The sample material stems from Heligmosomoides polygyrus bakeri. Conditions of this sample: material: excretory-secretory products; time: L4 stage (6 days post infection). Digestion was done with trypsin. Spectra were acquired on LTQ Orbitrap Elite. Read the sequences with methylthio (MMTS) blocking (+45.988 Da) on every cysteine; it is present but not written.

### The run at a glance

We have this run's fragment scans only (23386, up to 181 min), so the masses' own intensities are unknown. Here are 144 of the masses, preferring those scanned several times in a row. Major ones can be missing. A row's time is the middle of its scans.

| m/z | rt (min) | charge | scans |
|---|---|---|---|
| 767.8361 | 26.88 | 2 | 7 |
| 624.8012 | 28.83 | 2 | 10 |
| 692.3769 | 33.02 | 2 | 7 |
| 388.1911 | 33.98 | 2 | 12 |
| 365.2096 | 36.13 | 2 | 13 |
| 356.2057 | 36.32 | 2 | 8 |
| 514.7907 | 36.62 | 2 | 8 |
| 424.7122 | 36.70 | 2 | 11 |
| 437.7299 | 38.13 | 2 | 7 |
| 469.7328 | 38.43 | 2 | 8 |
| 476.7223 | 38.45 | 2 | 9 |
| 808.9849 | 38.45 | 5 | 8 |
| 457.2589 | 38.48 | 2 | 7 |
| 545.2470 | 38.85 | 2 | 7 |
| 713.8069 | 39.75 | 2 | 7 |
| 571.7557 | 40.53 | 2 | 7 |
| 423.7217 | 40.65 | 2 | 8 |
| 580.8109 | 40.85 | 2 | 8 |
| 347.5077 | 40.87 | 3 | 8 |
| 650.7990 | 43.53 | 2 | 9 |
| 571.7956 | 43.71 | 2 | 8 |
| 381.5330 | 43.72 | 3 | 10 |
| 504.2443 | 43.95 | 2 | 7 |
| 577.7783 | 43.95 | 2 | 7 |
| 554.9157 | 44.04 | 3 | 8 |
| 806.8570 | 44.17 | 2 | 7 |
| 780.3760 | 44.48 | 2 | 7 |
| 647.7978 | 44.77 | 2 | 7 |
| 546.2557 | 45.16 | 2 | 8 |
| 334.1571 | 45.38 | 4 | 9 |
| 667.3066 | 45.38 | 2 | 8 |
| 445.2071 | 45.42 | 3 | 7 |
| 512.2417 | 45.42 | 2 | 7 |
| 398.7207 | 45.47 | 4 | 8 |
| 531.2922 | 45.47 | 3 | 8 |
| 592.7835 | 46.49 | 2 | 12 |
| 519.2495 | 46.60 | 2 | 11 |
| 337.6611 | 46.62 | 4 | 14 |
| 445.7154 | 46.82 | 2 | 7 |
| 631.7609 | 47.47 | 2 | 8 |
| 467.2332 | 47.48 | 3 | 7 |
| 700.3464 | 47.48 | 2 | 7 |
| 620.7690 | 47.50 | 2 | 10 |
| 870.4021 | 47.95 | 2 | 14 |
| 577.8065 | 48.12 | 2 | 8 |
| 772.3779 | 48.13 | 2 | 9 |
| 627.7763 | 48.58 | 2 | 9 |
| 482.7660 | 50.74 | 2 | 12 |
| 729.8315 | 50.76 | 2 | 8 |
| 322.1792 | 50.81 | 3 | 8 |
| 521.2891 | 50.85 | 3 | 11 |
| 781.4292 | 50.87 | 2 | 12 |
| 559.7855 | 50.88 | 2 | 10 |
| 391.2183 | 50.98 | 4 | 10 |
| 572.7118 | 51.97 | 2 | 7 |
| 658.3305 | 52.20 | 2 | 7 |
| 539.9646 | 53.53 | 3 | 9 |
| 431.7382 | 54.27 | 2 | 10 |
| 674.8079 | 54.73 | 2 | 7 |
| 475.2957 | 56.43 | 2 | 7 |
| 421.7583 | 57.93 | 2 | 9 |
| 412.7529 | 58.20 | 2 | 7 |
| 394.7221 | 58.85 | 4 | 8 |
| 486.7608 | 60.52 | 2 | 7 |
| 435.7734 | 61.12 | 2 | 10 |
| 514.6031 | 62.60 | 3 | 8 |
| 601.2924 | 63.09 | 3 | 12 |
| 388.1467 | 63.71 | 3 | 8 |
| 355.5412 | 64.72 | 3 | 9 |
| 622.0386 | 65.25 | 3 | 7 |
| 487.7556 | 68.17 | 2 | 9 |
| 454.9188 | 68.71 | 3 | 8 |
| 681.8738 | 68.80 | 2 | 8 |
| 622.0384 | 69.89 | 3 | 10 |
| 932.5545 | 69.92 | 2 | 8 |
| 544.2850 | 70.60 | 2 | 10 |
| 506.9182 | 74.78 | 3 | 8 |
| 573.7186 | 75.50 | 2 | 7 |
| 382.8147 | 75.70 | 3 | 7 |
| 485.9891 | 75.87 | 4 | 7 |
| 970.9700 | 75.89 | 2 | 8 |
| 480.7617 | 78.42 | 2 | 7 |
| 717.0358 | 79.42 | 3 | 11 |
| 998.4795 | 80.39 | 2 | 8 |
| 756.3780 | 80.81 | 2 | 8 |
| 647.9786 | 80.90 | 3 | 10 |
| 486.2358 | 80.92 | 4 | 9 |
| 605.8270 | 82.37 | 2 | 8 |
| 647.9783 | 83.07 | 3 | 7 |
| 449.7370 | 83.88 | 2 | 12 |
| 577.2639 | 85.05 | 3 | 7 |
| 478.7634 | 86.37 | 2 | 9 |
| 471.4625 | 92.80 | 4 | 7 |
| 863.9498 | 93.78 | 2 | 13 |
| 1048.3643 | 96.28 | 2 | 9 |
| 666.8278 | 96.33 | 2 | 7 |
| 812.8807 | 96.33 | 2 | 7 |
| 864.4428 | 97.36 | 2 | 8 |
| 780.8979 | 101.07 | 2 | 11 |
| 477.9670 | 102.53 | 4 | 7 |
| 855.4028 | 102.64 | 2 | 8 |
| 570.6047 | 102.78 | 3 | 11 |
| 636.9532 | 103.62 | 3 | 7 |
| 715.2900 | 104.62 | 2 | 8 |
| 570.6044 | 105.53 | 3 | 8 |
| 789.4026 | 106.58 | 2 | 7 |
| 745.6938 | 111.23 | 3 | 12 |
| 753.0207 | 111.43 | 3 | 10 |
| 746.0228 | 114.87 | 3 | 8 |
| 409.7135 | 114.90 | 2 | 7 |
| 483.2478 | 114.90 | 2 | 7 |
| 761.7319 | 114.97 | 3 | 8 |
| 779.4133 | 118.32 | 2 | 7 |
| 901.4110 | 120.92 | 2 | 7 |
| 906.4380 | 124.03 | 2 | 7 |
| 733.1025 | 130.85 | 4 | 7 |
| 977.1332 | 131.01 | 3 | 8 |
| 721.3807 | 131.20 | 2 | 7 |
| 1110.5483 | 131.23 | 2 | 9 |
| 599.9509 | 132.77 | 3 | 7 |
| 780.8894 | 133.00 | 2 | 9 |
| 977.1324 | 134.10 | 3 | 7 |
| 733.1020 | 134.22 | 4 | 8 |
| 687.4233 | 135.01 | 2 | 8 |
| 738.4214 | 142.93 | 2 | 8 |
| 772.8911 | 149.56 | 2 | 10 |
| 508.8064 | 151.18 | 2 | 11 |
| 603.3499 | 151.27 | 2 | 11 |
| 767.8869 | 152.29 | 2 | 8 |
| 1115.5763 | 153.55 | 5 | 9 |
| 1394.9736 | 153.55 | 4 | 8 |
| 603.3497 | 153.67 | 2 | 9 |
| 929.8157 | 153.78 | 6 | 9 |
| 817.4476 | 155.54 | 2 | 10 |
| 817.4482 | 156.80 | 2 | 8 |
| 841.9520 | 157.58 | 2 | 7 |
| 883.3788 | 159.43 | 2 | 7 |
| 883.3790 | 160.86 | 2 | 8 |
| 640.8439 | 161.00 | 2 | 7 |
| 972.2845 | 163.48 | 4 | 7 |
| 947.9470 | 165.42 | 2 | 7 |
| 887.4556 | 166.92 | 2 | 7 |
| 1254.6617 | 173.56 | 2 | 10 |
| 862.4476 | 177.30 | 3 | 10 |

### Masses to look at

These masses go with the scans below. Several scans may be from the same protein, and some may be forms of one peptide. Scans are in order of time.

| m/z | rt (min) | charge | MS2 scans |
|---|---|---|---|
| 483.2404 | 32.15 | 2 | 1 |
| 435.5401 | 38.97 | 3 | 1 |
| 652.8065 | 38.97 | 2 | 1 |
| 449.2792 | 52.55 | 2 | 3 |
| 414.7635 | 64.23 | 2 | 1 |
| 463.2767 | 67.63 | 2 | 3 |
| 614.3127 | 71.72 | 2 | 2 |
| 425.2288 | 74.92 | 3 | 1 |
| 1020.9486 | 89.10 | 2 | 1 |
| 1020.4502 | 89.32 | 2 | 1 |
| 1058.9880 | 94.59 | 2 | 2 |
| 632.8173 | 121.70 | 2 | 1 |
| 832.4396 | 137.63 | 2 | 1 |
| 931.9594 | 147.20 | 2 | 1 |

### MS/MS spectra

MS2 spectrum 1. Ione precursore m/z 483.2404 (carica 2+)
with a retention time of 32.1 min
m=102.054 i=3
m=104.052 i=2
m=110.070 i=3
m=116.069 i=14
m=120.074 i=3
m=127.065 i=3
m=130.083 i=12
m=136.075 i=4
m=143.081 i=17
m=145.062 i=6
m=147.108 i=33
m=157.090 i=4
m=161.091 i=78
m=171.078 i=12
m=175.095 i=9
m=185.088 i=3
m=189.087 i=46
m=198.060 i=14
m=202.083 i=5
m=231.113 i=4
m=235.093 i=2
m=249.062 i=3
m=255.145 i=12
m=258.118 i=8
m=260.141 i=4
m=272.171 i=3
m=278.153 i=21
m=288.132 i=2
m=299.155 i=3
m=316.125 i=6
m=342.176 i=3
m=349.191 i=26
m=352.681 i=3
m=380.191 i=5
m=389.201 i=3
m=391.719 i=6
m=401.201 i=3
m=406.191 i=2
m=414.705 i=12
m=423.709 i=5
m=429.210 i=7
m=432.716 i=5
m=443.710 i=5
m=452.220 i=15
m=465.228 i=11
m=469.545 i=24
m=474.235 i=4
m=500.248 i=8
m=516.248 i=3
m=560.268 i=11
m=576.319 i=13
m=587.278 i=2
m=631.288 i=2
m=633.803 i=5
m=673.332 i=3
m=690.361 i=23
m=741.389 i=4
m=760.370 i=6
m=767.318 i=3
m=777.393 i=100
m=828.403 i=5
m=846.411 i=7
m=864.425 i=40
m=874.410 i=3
Assignments: 278.153 (y_2 +MK), 349.191 (y_3 +A), 576.319 (y_5 +NL), 690.361 (y_6 +N), 777.393 (y_7 +S), 389.201 (y_7²⁺), 864.425 (y_8 +S), 432.716 (y_8²⁺), 189.087 (b_2 +TS), 260.141 (y_2-H2O), 673.332 (y_6-NH3), 760.370 (y_7-NH3), 380.191 (y_7-H2O²⁺), 846.411 (y_8-H2O), 423.709 (y_8-H2O²⁺), 171.078 (b_2-H2O), 161.091 (a_2), 474.235 (precursor-H2O²⁺), 202.083 (internal SN), 316.125 (internal SNN), 342.176 (internal NNL), 429.210 (internal SNNL), 104.052 (immonium M)
Best candidate: TSSNNLAMK
Estimated confidence: 0.99
Source protein: ADAM_spacer1 domain-containing protein (A0A8L8JEW4)

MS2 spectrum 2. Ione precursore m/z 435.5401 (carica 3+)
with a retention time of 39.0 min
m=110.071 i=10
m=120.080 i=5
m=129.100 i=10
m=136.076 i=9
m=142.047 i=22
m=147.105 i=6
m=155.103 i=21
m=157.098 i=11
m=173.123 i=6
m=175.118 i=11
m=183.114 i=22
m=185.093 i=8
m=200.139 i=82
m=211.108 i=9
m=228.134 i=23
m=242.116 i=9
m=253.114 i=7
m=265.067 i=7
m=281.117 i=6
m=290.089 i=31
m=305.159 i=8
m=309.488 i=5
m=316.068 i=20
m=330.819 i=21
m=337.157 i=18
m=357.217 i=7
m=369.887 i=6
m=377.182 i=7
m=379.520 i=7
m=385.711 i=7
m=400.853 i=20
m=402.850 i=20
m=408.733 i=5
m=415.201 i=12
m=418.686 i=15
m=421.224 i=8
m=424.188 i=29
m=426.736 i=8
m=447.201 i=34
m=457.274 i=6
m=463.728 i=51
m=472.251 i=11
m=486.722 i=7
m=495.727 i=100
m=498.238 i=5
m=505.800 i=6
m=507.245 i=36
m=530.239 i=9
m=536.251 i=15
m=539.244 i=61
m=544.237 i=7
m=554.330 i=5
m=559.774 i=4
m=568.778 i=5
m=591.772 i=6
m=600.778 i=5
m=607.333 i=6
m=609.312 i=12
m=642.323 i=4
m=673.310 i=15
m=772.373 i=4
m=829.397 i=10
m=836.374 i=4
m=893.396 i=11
Assignments: 175.118 (y_1 +R), 421.224 (y_3 +VM(ox)), 536.251 (y_4 +D), 673.310 (y_5 +H), 337.157 (y_5²⁺), 836.374 (y_6 +Y), 418.686 (y_6²⁺), 893.396 (y_7 +G), 447.201 (y_7²⁺), 495.727 (y_8²⁺ +P), 330.819 (y_8³⁺), 539.244 (y_9²⁺ +S), 228.134 (b_2 +NL), 472.251 (y_4-CH4SO), 609.312 (y_5-CH4SO), 305.159 (y_5-CH4SO²⁺), 772.373 (y_6-CH4SO), 829.397 (y_7-CH4SO), 415.201 (y_7-CH4SO²⁺), 463.728 (y_8-CH4SO²⁺), 486.722 (y_8-H2O²⁺), 507.245 (y_9-CH4SO²⁺), 530.239 (y_9-H2O²⁺), 211.108 (b_2-NH3), 200.139 (a_2), 157.098 (internal SP-CO), 185.093 (internal SP), 242.116 (internal SPG), 110.071 (immonium H), 136.076 (immonium Y)
Best candidate: NLSPGYHDVM(ox)R
Estimated confidence: 0.99
Source protein: ADAM_spacer1 domain-containing protein (A0A8L8JEW4)

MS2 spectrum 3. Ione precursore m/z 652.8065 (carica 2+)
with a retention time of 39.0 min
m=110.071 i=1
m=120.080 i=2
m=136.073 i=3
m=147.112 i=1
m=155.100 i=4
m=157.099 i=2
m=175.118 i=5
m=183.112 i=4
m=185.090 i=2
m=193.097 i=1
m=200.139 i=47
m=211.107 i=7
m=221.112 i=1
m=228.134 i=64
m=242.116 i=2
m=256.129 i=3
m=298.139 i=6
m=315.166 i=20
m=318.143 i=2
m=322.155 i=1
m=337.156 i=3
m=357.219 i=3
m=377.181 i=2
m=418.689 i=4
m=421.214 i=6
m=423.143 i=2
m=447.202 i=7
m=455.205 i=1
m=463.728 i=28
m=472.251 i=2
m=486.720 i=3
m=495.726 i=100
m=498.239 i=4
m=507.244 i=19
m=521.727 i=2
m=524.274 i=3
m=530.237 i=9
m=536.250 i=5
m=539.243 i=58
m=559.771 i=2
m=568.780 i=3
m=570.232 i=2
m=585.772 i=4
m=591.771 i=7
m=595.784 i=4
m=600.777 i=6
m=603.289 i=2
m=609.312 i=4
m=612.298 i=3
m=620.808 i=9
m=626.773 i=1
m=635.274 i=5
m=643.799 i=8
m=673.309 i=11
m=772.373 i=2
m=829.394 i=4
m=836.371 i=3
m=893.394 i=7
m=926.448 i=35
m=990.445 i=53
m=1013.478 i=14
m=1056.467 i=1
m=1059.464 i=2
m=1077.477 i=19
Same neutral mass as scan 2, in a different charge state and at about the same time. The peaks in common include that scan's y_5, y_5²⁺, y_6, y_6²⁺, y_7, y_7²⁺, y_8²⁺ and y_9²⁺.
Assignments: 175.118 (y_1 +R), 322.155 (y_2 +M(ox)), 536.250 (y_4 +DV), 673.309 (y_5 +H), 337.156 (y_5²⁺), 836.371 (y_6 +Y), 418.689 (y_6²⁺), 893.394 (y_7 +G), 447.202 (y_7²⁺), 990.445 (y_8 +P), 495.726 (y_8²⁺), 1077.477 (y_9 +S), 539.243 (y_9²⁺), 595.784 (y_10²⁺ +L), 228.134 (b_2 +NL), 315.166 (b_3 +S), 472.251 (y_4-CH4SO), 609.312 (y_5-CH4SO), 772.373 (y_6-CH4SO), 829.394 (y_7-CH4SO), 926.448 (y_8-CH4SO), 463.728 (y_8-CH4SO²⁺), 486.720 (y_8-H2O²⁺), 1013.478 (y_9-CH4SO), 1059.464 (y_9-H2O), 507.244 (y_9-CH4SO²⁺), 530.237 (y_9-H2O²⁺), 211.107 (b_2-NH3), 298.139 (b_3-NH3), 200.139 (a_2), 620.808 (precursor-CH4SO²⁺), 643.799 (precursor-H2O²⁺), 157.099 (internal SP-CO), 185.090 (internal SP), 318.143 (internal PGY), 455.205 (internal PGYH), 570.232 (internal PGYHD), 110.071 (immonium H), 136.073 (immonium Y)
Best candidate: NLSPGYHDVM(ox)R
Estimated confidence: 0.99
Source protein: ADAM_spacer1 domain-containing protein (A0A8L8JEW4)

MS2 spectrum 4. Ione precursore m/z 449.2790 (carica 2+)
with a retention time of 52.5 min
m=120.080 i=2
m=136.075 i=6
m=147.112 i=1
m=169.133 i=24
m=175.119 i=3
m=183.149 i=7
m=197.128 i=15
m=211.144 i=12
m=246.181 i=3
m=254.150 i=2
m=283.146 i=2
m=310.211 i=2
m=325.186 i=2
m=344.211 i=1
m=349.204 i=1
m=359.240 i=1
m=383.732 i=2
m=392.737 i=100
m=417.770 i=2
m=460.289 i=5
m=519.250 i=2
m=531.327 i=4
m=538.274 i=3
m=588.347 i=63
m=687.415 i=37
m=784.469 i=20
Assignments: 175.119 (y_1 +R), 359.240 (y_3 +AI), 460.289 (y_4 +T), 531.327 (y_5 +A), 588.347 (y_6 +G), 687.415 (y_7 +V), 344.211 (y_7²⁺), 784.469 (y_8 +P), 392.737 (y_8²⁺), 211.144 (b_2 +IP), 310.211 (b_3 +V), 383.732 (y_8-H2O²⁺), 183.149 (a_2), 169.133 (internal PV-CO), 197.128 (internal PV), 254.150 (internal PVG), 325.186 (internal PVGA)
Best candidate: IPVGATAIR
Estimated confidence: 0.99
Source protein: ADAM_spacer1 domain-containing protein (A0A8L8JEW4)

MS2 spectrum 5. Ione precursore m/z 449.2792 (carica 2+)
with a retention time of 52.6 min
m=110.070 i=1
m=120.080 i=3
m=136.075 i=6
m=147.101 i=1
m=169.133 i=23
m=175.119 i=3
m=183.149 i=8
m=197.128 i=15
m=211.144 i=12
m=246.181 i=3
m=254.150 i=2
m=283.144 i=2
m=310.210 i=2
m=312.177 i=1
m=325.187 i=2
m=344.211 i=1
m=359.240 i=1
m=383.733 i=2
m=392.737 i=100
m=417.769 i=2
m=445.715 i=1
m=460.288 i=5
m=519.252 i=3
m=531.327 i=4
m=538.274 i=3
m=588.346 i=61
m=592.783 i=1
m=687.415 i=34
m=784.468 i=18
The same precursor as scan 4 and at about the same time. Recurring here: that scan's y_3, y_4, y_5, y_6, y_7, y_7²⁺, y_8 and y_8²⁺.
Assignments: 175.119 (y_1 +R), 359.240 (y_3 +AI), 460.288 (y_4 +T), 531.327 (y_5 +A), 588.346 (y_6 +G), 687.415 (y_7 +V), 344.211 (y_7²⁺), 784.468 (y_8 +P), 392.737 (y_8²⁺), 211.144 (b_2 +IP), 310.210 (b_3 +V), 383.733 (y_8-H2O²⁺), 183.149 (a_2), 169.133 (internal PV-CO), 197.128 (internal PV), 254.150 (internal PVG), 325.187 (internal PVGA)
Best candidate: IPVGATAIR
Estimated confidence: 0.99
Source protein: ADAM_spacer1 domain-containing protein (A0A8L8JEW4)

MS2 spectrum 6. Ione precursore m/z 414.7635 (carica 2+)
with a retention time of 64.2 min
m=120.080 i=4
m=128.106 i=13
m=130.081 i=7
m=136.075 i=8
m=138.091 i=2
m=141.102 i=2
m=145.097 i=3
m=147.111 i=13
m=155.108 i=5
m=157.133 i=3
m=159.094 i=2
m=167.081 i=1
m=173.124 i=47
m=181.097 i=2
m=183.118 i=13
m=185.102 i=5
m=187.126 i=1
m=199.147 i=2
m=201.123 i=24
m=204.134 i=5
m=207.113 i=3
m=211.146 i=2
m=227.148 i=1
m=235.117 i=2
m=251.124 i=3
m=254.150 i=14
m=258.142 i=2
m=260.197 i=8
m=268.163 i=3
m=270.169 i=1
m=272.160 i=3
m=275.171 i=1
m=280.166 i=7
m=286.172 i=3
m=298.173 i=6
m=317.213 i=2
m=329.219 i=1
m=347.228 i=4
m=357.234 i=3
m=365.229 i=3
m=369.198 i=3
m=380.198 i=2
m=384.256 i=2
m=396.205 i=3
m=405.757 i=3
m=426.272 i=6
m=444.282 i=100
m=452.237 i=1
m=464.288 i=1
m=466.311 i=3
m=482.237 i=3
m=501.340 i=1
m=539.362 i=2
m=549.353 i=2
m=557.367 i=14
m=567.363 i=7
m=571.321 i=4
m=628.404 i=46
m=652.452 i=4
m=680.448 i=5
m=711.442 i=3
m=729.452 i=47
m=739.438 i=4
Assignments: 147.111 (y_1 +K), 260.197 (y_2 +L), 347.228 (y_3 +S), 444.282 (y_4 +P), 557.367 (y_5 +I), 628.404 (y_6 +A), 729.452 (y_7 +T), 365.229 (y_7²⁺), 201.123 (b_2 +VT), 272.160 (b_3 +A), 329.219 (y_3-H2O), 426.272 (y_4-H2O), 711.442 (y_7-H2O), 254.150 (b_3-H2O), 464.288 (b_5-H2O), 405.757 (precursor-H2O²⁺), 211.146 (internal IP), 280.166 (internal IPS-H2O), 298.173 (internal IPS)
Best candidate: VTAIPSLK
Estimated confidence: 0.99
Source protein: glutathione transferase (HPBE_LOCUS4656, A0A3P7WLV8)

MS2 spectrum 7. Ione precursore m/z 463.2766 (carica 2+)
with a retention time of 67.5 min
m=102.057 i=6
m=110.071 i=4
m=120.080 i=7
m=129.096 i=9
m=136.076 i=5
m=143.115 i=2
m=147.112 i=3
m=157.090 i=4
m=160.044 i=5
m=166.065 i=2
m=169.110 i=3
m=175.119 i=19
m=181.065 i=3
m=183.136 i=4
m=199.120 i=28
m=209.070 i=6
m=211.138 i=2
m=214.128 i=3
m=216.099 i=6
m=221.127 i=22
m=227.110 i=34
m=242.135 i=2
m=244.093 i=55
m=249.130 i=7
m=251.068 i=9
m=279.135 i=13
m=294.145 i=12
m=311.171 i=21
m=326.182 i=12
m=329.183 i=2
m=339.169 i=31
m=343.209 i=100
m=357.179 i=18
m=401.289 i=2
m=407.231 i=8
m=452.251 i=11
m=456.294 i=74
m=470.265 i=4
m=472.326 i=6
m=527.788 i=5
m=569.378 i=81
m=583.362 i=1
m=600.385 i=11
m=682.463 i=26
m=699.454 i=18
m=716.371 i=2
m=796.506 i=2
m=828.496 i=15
Assignments: 175.119 (y_1 +R), 343.209 (y_3 +PA), 456.294 (y_4 +I), 569.378 (y_5 +L), 682.463 (y_6 +I), 796.506 (y_7 +N), 244.093 (b_2 +EN), 357.179 (b_3 +I), 470.265 (b_4 +L), 326.182 (y_3-NH3), 339.169 (b_3-H2O), 452.251 (b_4-H2O), 102.057 (a_1), 216.099 (a_2), 329.183 (a_3)
Best candidate: ENILIPAR
Estimated confidence: 0.99
Source protein: glutathione transferase (HPBE_LOCUS4656, A0A3P7WLV8)

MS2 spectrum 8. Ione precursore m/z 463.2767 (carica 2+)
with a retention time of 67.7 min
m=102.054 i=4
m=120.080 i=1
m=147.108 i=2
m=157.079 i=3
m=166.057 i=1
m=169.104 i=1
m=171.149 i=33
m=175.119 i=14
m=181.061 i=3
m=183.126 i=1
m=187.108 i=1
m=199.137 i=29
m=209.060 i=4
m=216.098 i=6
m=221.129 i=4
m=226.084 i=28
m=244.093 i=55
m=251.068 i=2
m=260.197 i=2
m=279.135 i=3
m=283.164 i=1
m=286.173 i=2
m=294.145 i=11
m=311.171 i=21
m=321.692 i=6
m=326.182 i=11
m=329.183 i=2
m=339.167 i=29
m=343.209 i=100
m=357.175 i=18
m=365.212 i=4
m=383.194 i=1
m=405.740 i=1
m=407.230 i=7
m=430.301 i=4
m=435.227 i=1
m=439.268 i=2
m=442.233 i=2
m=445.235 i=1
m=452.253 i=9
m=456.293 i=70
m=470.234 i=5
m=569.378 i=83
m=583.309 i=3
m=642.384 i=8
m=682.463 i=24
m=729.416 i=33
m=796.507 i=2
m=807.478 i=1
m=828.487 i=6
The same precursor as scan 7 and at about the same time. Shared peaks include scan 7's b_2, b_3, y_1, y_3, y_4, y_5, y_6 and y_7.
Assignments: 175.119 (y_1 +R), 343.209 (y_3 +PA), 456.293 (y_4 +I), 569.378 (y_5 +L), 682.463 (y_6 +I), 796.507 (y_7 +N), 244.093 (b_2 +EN), 357.175 (b_3 +I), 326.182 (y_3-NH3), 439.268 (y_4-NH3), 226.084 (b_2-H2O), 339.167 (b_3-H2O), 452.253 (b_4-H2O), 102.054 (a_1), 216.098 (a_2), 329.183 (a_3)
Best candidate: ENILIPAR
Estimated confidence: 0.99
Source protein: glutathione transferase (HPBE_LOCUS4656, A0A3P7WLV8)

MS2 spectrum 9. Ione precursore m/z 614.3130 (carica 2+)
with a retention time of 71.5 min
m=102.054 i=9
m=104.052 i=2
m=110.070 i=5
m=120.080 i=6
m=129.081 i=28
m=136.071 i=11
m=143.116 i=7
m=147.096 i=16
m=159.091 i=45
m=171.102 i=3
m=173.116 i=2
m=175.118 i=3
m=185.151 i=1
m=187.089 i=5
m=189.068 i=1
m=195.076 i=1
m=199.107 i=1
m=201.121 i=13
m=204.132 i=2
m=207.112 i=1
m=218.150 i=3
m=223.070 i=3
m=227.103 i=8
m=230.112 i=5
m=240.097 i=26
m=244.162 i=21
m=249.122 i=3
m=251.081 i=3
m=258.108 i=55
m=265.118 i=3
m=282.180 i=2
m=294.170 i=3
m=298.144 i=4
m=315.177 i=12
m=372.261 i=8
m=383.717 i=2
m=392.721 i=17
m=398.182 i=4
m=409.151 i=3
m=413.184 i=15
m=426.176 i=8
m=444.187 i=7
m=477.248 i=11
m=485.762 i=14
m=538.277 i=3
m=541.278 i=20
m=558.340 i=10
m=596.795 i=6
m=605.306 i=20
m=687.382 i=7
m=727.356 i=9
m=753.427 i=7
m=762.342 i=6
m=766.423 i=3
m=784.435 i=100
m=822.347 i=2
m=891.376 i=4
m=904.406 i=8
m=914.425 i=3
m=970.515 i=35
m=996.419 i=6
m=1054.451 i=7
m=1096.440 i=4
Assignments: 244.162 (y_2 +PK), 372.261 (y_3 +K), 558.340 (y_4 +W), 687.382 (y_5 +E), 784.435 (y_6 +P), 392.721 (y_6²⁺), 970.515 (y_7 +W), 485.762 (y_7²⁺), 258.108 (b_2 +EQ), 444.187 (b_3 +W), 766.423 (y_6-H2O), 383.717 (y_6-H2O²⁺), 477.248 (y_7-NH3²⁺), 541.278 (y_8-NH3²⁺), 240.097 (b_2-H2O), 426.176 (b_3-H2O), 102.054 (a_1), 230.112 (a_2), 605.306 (precursor-H2O²⁺), 199.107 (internal PE-CO), 227.103 (internal PE), 413.184 (internal WPE), 159.091 (immonium W)
Best candidate: EQWPEWKPK
Estimated confidence: 0.99
Source protein: glutathione transferase (HPBE_LOCUS4656, A0A3P7WLV8)

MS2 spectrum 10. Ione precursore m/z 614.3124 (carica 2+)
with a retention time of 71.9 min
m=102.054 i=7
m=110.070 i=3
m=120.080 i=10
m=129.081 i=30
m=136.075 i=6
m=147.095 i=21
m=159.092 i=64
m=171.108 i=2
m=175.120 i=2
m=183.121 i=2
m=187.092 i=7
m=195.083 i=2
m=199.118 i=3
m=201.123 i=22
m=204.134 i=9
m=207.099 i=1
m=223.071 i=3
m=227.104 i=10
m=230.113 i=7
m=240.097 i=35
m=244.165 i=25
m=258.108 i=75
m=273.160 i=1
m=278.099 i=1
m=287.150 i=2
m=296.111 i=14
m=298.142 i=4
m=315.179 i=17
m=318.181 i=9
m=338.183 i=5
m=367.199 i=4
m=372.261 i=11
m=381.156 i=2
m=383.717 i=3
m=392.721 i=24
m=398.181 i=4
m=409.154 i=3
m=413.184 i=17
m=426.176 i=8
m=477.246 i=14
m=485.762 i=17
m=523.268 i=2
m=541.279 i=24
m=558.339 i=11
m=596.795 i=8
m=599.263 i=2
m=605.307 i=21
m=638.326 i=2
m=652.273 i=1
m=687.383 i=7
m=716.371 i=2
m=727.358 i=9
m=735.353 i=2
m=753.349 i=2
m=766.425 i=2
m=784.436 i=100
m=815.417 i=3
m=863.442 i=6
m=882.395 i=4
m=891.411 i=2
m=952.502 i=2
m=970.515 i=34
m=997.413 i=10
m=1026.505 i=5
The same precursor as scan 9 and at about the same time. The peaks in common include scan 9's y_2, y_3, y_4, y_5, y_6, y_6²⁺, y_7 and y_7²⁺.
Assignments: 244.165 (y_2 +PK), 372.261 (y_3 +K), 558.339 (y_4 +W), 687.383 (y_5 +E), 784.436 (y_6 +P), 392.721 (y_6²⁺), 970.515 (y_7 +W), 485.762 (y_7²⁺), 258.108 (b_2 +EQ), 766.425 (y_6-H2O), 383.717 (y_6-H2O²⁺), 952.502 (y_7-H2O), 477.246 (y_7-NH3²⁺), 541.279 (y_8-NH3²⁺), 240.097 (b_2-H2O), 426.176 (b_3-H2O), 652.273 (b_5-H2O), 102.054 (a_1), 230.113 (a_2), 605.307 (precursor-H2O²⁺), 227.104 (internal PE), 315.179 (internal WK), 413.184 (internal WPE), 599.263 (internal WPEW), 638.326 (internal PEWKP), 159.092 (immonium W)
Best candidate: EQWPEWKPK
Estimated confidence: 0.99
Source protein: glutathione transferase (HPBE_LOCUS4656, A0A3P7WLV8)

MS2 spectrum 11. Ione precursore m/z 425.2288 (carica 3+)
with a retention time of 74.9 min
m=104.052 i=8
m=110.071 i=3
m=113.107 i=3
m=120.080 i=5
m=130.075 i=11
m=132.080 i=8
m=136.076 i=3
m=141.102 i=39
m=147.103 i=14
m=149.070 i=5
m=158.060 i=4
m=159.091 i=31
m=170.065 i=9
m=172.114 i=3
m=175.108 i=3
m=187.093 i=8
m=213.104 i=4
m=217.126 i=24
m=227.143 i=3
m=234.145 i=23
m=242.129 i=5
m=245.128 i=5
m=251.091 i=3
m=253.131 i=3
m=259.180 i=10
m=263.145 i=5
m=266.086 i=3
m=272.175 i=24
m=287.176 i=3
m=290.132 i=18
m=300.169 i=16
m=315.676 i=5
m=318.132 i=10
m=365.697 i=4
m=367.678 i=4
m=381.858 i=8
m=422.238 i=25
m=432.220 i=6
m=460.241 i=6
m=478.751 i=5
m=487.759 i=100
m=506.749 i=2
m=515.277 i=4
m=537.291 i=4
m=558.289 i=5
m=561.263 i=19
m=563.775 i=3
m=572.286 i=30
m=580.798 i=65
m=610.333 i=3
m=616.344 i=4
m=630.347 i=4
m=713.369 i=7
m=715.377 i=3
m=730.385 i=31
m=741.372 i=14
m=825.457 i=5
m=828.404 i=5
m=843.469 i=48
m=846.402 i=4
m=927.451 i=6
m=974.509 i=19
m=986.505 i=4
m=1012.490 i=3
Assignments: 234.145 (y_2 +SK), 460.241 (y_4 +PE), 616.344 (y_5 +R), 730.385 (y_6 +N), 365.697 (y_6²⁺), 843.469 (y_7 +L), 422.238 (y_7²⁺), 974.509 (y_8 +M), 487.759 (y_8²⁺), 580.798 (y_9²⁺ +W), 300.169 (b_2 +IW), 825.457 (y_7-H2O), 478.751 (y_8-H2O²⁺), 572.286 (y_9-NH3²⁺), 272.175 (a_2), 515.277 (internal MLNR), 104.052 (immonium M), 159.091 (immonium W)
Best candidate: IWMLNRPESK
Estimated confidence: 0.99
Source protein: glutathione transferase (HPBE_LOCUS4656, A0A3P7WLV8)

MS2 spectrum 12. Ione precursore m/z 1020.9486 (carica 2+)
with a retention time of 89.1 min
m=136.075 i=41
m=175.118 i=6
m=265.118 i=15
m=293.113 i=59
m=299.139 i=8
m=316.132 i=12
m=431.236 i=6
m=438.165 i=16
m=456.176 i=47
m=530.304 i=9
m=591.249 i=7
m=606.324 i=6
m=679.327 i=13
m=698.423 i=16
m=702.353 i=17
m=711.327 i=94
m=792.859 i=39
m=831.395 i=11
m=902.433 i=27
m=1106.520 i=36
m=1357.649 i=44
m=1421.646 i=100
Assignments: 175.118 (y_1 +R), 431.236 (y_4 +NAA), 530.304 (y_5 +V), 702.353 (y_7 +GD), 831.395 (y_8 +E), 902.433 (y_9 +A), 1106.520 (y_11 +GF), 1421.646 (y_14 +PAM(ox)), 711.327 (y_14²⁺), 792.859 (y_15²⁺ +Y), 293.113 (b_2 +EY), 456.176 (b_3 +Y), 1357.649 (y_14-CH4SO), 679.327 (y_14-CH4SO²⁺), 438.165 (b_3-H2O), 265.118 (a_2), 316.132 (internal PAM(ox)), 136.075 (immonium Y)
Best candidate: EYYYPAM(ox)GFAEGDVNAAR with an M+1 precursor
Estimated confidence: 0.85
Lower-ranked matches: EYYYP(ox)AMGFAEGDVNAAR with an M+1 precursor (prob. 0.15)
Too few site-determining ions to place the modification firmly.
Source protein: glutathione transferase (HPBE_LOCUS4656, A0A3P7WLV8)

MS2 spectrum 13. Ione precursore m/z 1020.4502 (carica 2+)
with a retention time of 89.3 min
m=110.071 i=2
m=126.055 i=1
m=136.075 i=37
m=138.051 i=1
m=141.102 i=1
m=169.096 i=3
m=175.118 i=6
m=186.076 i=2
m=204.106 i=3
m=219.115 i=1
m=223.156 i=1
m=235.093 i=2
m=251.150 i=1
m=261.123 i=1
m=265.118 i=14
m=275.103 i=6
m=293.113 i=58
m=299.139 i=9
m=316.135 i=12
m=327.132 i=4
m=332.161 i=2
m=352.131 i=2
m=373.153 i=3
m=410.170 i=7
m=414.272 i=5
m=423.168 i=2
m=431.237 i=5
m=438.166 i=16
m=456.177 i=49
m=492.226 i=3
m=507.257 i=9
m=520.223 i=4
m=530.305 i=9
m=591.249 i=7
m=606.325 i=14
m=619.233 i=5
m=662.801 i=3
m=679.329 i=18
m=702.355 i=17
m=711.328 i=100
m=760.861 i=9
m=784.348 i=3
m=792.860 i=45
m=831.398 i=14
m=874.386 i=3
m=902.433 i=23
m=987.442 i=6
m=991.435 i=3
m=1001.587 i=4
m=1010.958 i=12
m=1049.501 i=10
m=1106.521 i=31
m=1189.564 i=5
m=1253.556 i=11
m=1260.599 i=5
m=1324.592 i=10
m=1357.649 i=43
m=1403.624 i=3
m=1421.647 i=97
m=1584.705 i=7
Assignments: 175.118 (y_1 +R), 431.237 (y_4 +NAA), 530.305 (y_5 +V), 702.355 (y_7 +GD), 831.398 (y_8 +E), 902.433 (y_9 +A), 1049.501 (y_10 +F), 1106.521 (y_11 +G), 1253.556 (y_12 +M(ox)), 1324.592 (y_13 +A), 662.801 (y_13²⁺), 1421.647 (y_14 +P), 711.328 (y_14²⁺), 1584.705 (y_15 +Y), 792.860 (y_15²⁺), 874.386 (y_16²⁺ +Y), 293.113 (b_2 +EY), 456.177 (b_3 +Y), 619.233 (b_4 +Y), 1189.564 (y_12-CH4SO), 1260.599 (y_13-CH4SO), 1357.649 (y_14-CH4SO), 1403.624 (y_14-H2O), 679.329 (y_14-CH4SO²⁺), 760.861 (y_15-CH4SO²⁺), 784.348 (y_15-NH3²⁺), 275.103 (b_2-H2O), 438.166 (b_3-H2O), 265.118 (a_2), 141.102 (internal PA-CO), 169.096 (internal PA), 261.123 (internal YP), 299.139 (internal YY-CO), 316.135 (internal PAM(ox)), 327.132 (internal YY), 332.161 (internal YPA), 352.131 (internal M(ox)GF), 373.153 (internal PAM(ox)G), 423.168 (internal AM(ox)GF), 520.223 (internal PAM(ox)GF), 136.075 (immonium Y)
Best candidate: EYYYPAM(ox)GFAEGDVNAAR
Estimated confidence: 0.90
Source protein: glutathione transferase (HPBE_LOCUS4656, A0A3P7WLV8)

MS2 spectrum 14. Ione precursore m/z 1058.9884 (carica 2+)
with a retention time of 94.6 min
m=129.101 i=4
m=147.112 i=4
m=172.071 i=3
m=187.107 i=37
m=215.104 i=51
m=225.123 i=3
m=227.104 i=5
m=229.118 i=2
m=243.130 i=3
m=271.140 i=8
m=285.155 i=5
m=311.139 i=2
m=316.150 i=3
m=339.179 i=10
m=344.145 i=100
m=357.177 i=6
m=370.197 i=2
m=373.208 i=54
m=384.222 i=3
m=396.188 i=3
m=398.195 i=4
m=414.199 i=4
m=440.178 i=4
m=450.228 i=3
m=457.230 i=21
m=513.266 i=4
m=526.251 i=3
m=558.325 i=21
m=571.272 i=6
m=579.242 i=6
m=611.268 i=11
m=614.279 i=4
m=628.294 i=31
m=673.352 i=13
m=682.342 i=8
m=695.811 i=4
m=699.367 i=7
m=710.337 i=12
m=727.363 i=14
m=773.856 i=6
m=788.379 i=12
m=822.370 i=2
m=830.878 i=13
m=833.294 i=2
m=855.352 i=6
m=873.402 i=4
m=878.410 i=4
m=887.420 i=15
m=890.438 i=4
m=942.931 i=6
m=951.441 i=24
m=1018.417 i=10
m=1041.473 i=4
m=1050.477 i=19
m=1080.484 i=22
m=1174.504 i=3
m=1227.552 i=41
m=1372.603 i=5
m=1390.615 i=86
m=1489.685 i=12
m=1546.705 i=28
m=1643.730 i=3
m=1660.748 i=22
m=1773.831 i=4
Assignments: 147.112 (y_1 +K), 373.208 (y_3 +PE), 558.325 (y_5 +GK), 673.352 (y_6 +D), 788.379 (y_7 +D), 951.441 (y_8 +Y), 1080.484 (y_9 +E), 1227.552 (y_10 +F), 614.279 (y_10²⁺), 1390.615 (y_11 +Y), 695.811 (y_11²⁺), 1489.685 (y_12 +V), 1546.705 (y_13 +G), 773.856 (y_13²⁺), 1660.748 (y_14 +N), 830.878 (y_14²⁺), 1773.831 (y_15 +L), 887.420 (y_15²⁺), 215.104 (b_2 +DV), 344.145 (b_3 +E), 457.230 (b_4 +L), 571.272 (b_5 +N), 628.294 (b_6 +G), 727.363 (b_7 +V), 129.101 (y_1-H2O), 1372.603 (y_11-H2O), 1643.730 (y_14-NH3), 822.370 (y_14-NH3²⁺), 878.410 (y_15-H2O²⁺), 942.931 (y_16-H2O²⁺), 611.268 (b_6-NH3), 710.337 (b_7-NH3), 873.402 (b_8-NH3), 187.107 (a_2), 316.150 (a_3), 699.367 (a_7), 1050.477 (precursor-NH3²⁺), 172.071 (internal NG), 227.104 (internal PE), 229.118 (internal VE), 271.140 (internal NGV), 285.155 (internal LNG), 311.139 (internal YF), 357.177 (internal ELN), 384.222 (internal LNGV), 414.199 (internal ELNG), 440.178 (internal YFE)
Best candidate: DVELNGVYFEYDDGKPEK
Estimated confidence: 0.99
Source protein: ADAM_spacer1 domain-containing protein (A0A8L8JEW4)

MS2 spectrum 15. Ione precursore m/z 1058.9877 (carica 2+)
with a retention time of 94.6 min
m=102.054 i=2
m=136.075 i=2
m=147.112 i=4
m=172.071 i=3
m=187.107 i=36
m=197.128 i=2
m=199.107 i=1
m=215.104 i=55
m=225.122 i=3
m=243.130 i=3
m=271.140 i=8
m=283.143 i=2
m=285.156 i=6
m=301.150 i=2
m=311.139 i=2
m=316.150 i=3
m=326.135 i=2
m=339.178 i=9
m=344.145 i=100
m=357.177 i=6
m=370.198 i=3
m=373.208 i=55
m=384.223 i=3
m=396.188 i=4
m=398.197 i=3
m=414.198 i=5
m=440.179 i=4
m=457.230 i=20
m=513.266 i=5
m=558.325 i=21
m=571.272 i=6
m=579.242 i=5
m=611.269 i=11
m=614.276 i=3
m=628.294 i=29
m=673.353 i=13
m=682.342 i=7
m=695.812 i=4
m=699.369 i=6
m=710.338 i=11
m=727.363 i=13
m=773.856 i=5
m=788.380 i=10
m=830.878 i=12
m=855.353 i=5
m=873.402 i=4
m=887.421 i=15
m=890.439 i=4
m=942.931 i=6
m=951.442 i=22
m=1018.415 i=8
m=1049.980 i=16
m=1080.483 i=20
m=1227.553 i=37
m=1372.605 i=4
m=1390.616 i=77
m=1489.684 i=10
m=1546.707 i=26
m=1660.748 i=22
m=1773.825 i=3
Same precursor as scan 14 and at about the same time. Recurring here: scan 14's y_11²⁺, y_12, y_13, y_13²⁺, y_14, y_14²⁺, y_15 and y_15²⁺.
Assignments: 147.112 (y_1 +K), 373.208 (y_3 +PE), 558.325 (y_5 +GK), 673.353 (y_6 +D), 788.380 (y_7 +D), 951.442 (y_8 +Y), 1080.483 (y_9 +E), 1227.553 (y_10 +F), 614.276 (y_10²⁺), 1390.616 (y_11 +Y), 695.812 (y_11²⁺), 1489.684 (y_12 +V), 1546.707 (y_13 +G), 773.856 (y_13²⁺), 1660.748 (y_14 +N), 830.878 (y_14²⁺), 1773.825 (y_15 +L), 887.421 (y_15²⁺), 215.104 (b_2 +DV), 344.145 (b_3 +E), 457.230 (b_4 +L), 571.272 (b_5 +N), 628.294 (b_6 +G), 727.363 (b_7 +V), 1372.605 (y_11-H2O), 942.931 (y_16-H2O²⁺), 326.135 (b_3-H2O), 611.269 (b_6-NH3), 710.338 (b_7-NH3), 873.402 (b_8-NH3), 187.107 (a_2), 316.150 (a_3), 699.369 (a_7), 1049.980 (precursor-H2O²⁺), 172.071 (internal NG), 271.140 (internal NGV), 283.143 (internal YF-CO), 285.156 (internal LNG), 301.150 (internal DGK), 311.139 (internal YF), 357.177 (internal ELN), 384.223 (internal LNGV), 414.198 (internal ELNG), 440.179 (internal YFE), 102.054 (immonium E), 136.075 (immonium Y)
Best candidate: DVELNGVYFEYDDGKPEK
Estimated confidence: 0.99
Source protein: ADAM_spacer1 domain-containing protein (A0A8L8JEW4)

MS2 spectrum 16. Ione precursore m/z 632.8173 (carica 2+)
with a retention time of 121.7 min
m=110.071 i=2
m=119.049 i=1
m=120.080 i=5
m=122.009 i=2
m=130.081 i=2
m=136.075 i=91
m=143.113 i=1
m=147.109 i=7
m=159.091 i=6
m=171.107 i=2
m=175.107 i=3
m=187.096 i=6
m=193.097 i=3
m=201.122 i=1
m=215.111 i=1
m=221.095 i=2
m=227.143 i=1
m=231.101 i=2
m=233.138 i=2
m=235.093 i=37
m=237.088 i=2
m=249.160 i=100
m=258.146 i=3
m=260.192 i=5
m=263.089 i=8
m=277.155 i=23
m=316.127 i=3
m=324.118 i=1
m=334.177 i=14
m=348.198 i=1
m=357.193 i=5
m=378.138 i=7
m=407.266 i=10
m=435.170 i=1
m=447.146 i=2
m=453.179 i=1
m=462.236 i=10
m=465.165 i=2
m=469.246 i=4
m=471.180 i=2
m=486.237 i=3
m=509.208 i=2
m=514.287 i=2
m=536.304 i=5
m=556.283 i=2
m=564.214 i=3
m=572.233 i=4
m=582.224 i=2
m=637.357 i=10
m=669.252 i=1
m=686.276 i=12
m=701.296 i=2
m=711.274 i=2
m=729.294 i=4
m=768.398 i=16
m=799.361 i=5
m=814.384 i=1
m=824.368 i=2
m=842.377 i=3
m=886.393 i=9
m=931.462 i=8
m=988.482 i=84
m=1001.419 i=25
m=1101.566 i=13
Assignments: 407.266 (y_3 +FLK), 536.304 (y_4 +E), 637.357 (y_5 +T), 768.398 (y_6 +M), 931.462 (y_7 +Y), 988.482 (y_8 +G), 1101.566 (y_9 +L), 277.155 (b_2 +YL), 334.177 (b_3 +G), 486.237 (y_8-NH3²⁺), 249.160 (a_2), 453.179 (internal GYMT), 509.208 (internal MTEF), 120.080 (immonium F), 136.075 (immonium Y)
Best candidate: YLGYMTEFLK
Estimated confidence: 0.99
Source protein: glutathione transferase (HPBE_LOCUS4656, A0A3P7WLV8)

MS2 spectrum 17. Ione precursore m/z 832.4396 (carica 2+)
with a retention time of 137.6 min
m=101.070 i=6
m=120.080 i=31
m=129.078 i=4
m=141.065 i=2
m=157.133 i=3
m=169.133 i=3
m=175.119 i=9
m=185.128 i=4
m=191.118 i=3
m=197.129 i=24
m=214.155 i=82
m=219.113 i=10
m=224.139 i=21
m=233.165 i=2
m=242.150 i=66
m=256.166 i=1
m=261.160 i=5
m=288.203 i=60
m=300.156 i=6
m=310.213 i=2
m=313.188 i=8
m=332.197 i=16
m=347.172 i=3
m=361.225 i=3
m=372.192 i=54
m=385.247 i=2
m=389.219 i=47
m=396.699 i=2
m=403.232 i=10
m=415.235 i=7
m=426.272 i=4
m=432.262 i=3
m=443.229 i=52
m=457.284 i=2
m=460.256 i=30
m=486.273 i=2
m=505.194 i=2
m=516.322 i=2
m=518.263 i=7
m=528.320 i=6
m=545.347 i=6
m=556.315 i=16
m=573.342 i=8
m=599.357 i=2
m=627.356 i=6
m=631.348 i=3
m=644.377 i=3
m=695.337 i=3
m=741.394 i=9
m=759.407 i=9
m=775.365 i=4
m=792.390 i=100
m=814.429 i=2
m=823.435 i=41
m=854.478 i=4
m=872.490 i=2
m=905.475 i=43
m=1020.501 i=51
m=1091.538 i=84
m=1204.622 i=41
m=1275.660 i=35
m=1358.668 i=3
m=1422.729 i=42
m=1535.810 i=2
Assignments: 175.119 (y_1 +R), 288.203 (y_2 +I), 403.232 (y_3 +D), 695.337 (y_5 +YE), 792.390 (y_6 +P), 905.475 (y_7 +I), 1020.501 (y_8 +D), 1091.538 (y_9 +A), 1204.622 (y_10 +L), 1275.660 (y_11 +A), 1422.729 (y_12 +F), 1535.810 (y_13 +L), 242.150 (b_2 +QL), 389.219 (b_3 +F), 460.256 (b_4 +A), 573.342 (b_5 +L), 644.377 (b_6 +A), 759.407 (b_7 +D), 872.490 (b_8 +I), 775.365 (y_6-NH3), 224.139 (b_2-H2O), 372.192 (b_3-NH3), 443.229 (b_4-NH3), 556.315 (b_5-NH3), 627.356 (b_6-NH3), 741.394 (b_7-H2O), 854.478 (b_8-H2O), 1358.668 (b_12-H2O), 101.070 (a_1), 214.155 (a_2), 361.225 (a_3), 432.262 (a_4), 545.347 (a_5), 823.435 (precursor-H2O²⁺), 157.133 (internal AL-CO), 185.128 (internal AL), 191.118 (internal FA-CO), 219.113 (internal FA), 233.165 (internal LF-CO), 256.166 (internal ALA), 261.160 (internal LF), 300.156 (internal LAD), 332.197 (internal LFA), 505.194 (internal PYED), 120.080 (immonium F)
Best candidate: QLFALADIPYEDIR
Estimated confidence: 0.99
Source protein: glutathione transferase (HPBE_LOCUS4656, A0A3P7WLV8)

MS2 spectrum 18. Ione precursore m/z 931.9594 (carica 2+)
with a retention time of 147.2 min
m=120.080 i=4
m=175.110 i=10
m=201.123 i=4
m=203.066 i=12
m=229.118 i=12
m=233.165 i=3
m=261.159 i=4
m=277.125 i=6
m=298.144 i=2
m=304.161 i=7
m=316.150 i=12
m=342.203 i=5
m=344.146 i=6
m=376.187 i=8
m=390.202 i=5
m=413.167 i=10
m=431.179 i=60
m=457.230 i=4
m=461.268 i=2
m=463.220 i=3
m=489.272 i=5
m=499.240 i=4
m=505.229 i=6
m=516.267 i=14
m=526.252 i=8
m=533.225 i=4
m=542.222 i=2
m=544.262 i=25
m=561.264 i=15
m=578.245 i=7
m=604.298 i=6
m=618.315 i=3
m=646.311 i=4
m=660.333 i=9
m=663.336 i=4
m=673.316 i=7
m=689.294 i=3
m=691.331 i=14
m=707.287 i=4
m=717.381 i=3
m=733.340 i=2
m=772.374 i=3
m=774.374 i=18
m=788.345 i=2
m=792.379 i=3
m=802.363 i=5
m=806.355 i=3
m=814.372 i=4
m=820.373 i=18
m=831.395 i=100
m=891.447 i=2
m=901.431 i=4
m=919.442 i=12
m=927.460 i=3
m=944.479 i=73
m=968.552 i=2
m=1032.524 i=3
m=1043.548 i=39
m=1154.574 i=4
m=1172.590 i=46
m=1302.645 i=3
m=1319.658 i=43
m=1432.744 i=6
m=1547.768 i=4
Assignments: 304.161 (y_2 +ER), 561.264 (y_4 +EQ), 660.333 (y_5 +V), 774.374 (y_6 +N), 831.395 (y_7 +G), 944.479 (y_8 +L), 1043.548 (y_9 +V), 1172.590 (y_10 +E), 1319.658 (y_11 +F), 1432.744 (y_12 +L), 1547.768 (y_13 +D), 203.066 (b_2 +SD), 316.150 (b_3 +L), 431.179 (b_4 +D), 544.262 (b_5 +L), 691.331 (b_6 +F), 820.373 (b_7 +E), 919.442 (b_8 +V), 1032.524 (b_9 +L), 814.372 (y_7-NH3), 927.460 (y_8-NH3), 1154.574 (y_10-H2O), 413.167 (b_4-H2O), 526.252 (b_5-H2O), 673.316 (b_6-H2O), 802.363 (b_7-H2O), 901.431 (b_8-H2O), 516.267 (a_5), 663.336 (a_6), 792.379 (a_7), 891.447 (a_8), 201.123 (internal DL-CO), 229.118 (internal DL), 233.165 (internal LF-CO), 261.159 (internal LF), 342.203 (internal LDL), 344.146 (internal DLD), 376.187 (internal DLF), 390.202 (internal LFE), 457.230 (internal DLDL), 489.272 (internal LDLF), 505.229 (internal DLFE), 120.080 (immonium F)
Best candidate: SDLDLFEVLGNVEQER
Estimated confidence: 0.99
Source protein: ACT domain-containing protein (HPBE_LOCUS25698, A0A183GSM9)

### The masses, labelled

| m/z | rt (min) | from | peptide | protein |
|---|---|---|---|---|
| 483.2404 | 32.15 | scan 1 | TSSNNLAMK | ADAM_spacer1 domain-containing protein (A0A8L8JEW4) |
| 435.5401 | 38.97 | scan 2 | NLSPGYHDVM(ox)R | ADAM_spacer1 domain-containing protein (A0A8L8JEW4) |
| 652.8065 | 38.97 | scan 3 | NLSPGYHDVM(ox)R | ADAM_spacer1 domain-containing protein (A0A8L8JEW4) |
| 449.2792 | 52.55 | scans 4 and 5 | IPVGATAIR | ADAM_spacer1 domain-containing protein (A0A8L8JEW4) |
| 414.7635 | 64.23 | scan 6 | VTAIPSLK | glutathione transferase (A0A3P7WLV8) |
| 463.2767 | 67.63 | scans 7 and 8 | ENILIPAR | glutathione transferase (A0A3P7WLV8) |
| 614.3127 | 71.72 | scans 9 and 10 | EQWPEWKPK | glutathione transferase (A0A3P7WLV8) |
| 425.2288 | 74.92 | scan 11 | IWMLNRPESK | glutathione transferase (A0A3P7WLV8) |
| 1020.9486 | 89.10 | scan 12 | EYYYPAM(ox)GFAEGDVNAAR with an M+1 precursor (site uncertain) | glutathione transferase (A0A3P7WLV8) |
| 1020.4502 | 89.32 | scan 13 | EYYYPAM(ox)GFAEGDVNAAR | glutathione transferase (A0A3P7WLV8) |
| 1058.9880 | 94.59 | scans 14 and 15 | DVELNGVYFEYDDGKPEK | ADAM_spacer1 domain-containing protein (A0A8L8JEW4) |
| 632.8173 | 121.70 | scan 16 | YLGYMTEFLK | glutathione transferase (A0A3P7WLV8) |
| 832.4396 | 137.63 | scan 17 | QLFALADIPYEDIR | glutathione transferase (A0A3P7WLV8) |
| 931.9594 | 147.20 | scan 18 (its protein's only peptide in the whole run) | SDLDLFEVLGNVEQER | ACT domain-containing protein (A0A183GSM9) (rests on one peptide) |

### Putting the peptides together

- Scans 1, 2, 3, 4, 5, 14 and 15: 4 peptides of ADAM_spacer1 domain-containing protein (A0A8L8JEW4). These scans cover residues 27-46, 52-60 and 79-96 of its 417 residues.
- Scans 6, 7, 8, 9, 10, 11, 12, 13, 16 and 17: 7 peptides of glutathione transferase (HPBE_LOCUS4656, A0A3P7WLV8). These scans cover residues 12-25, 29-37, 96-121, 124-133 and 180-197 of its 198 residues.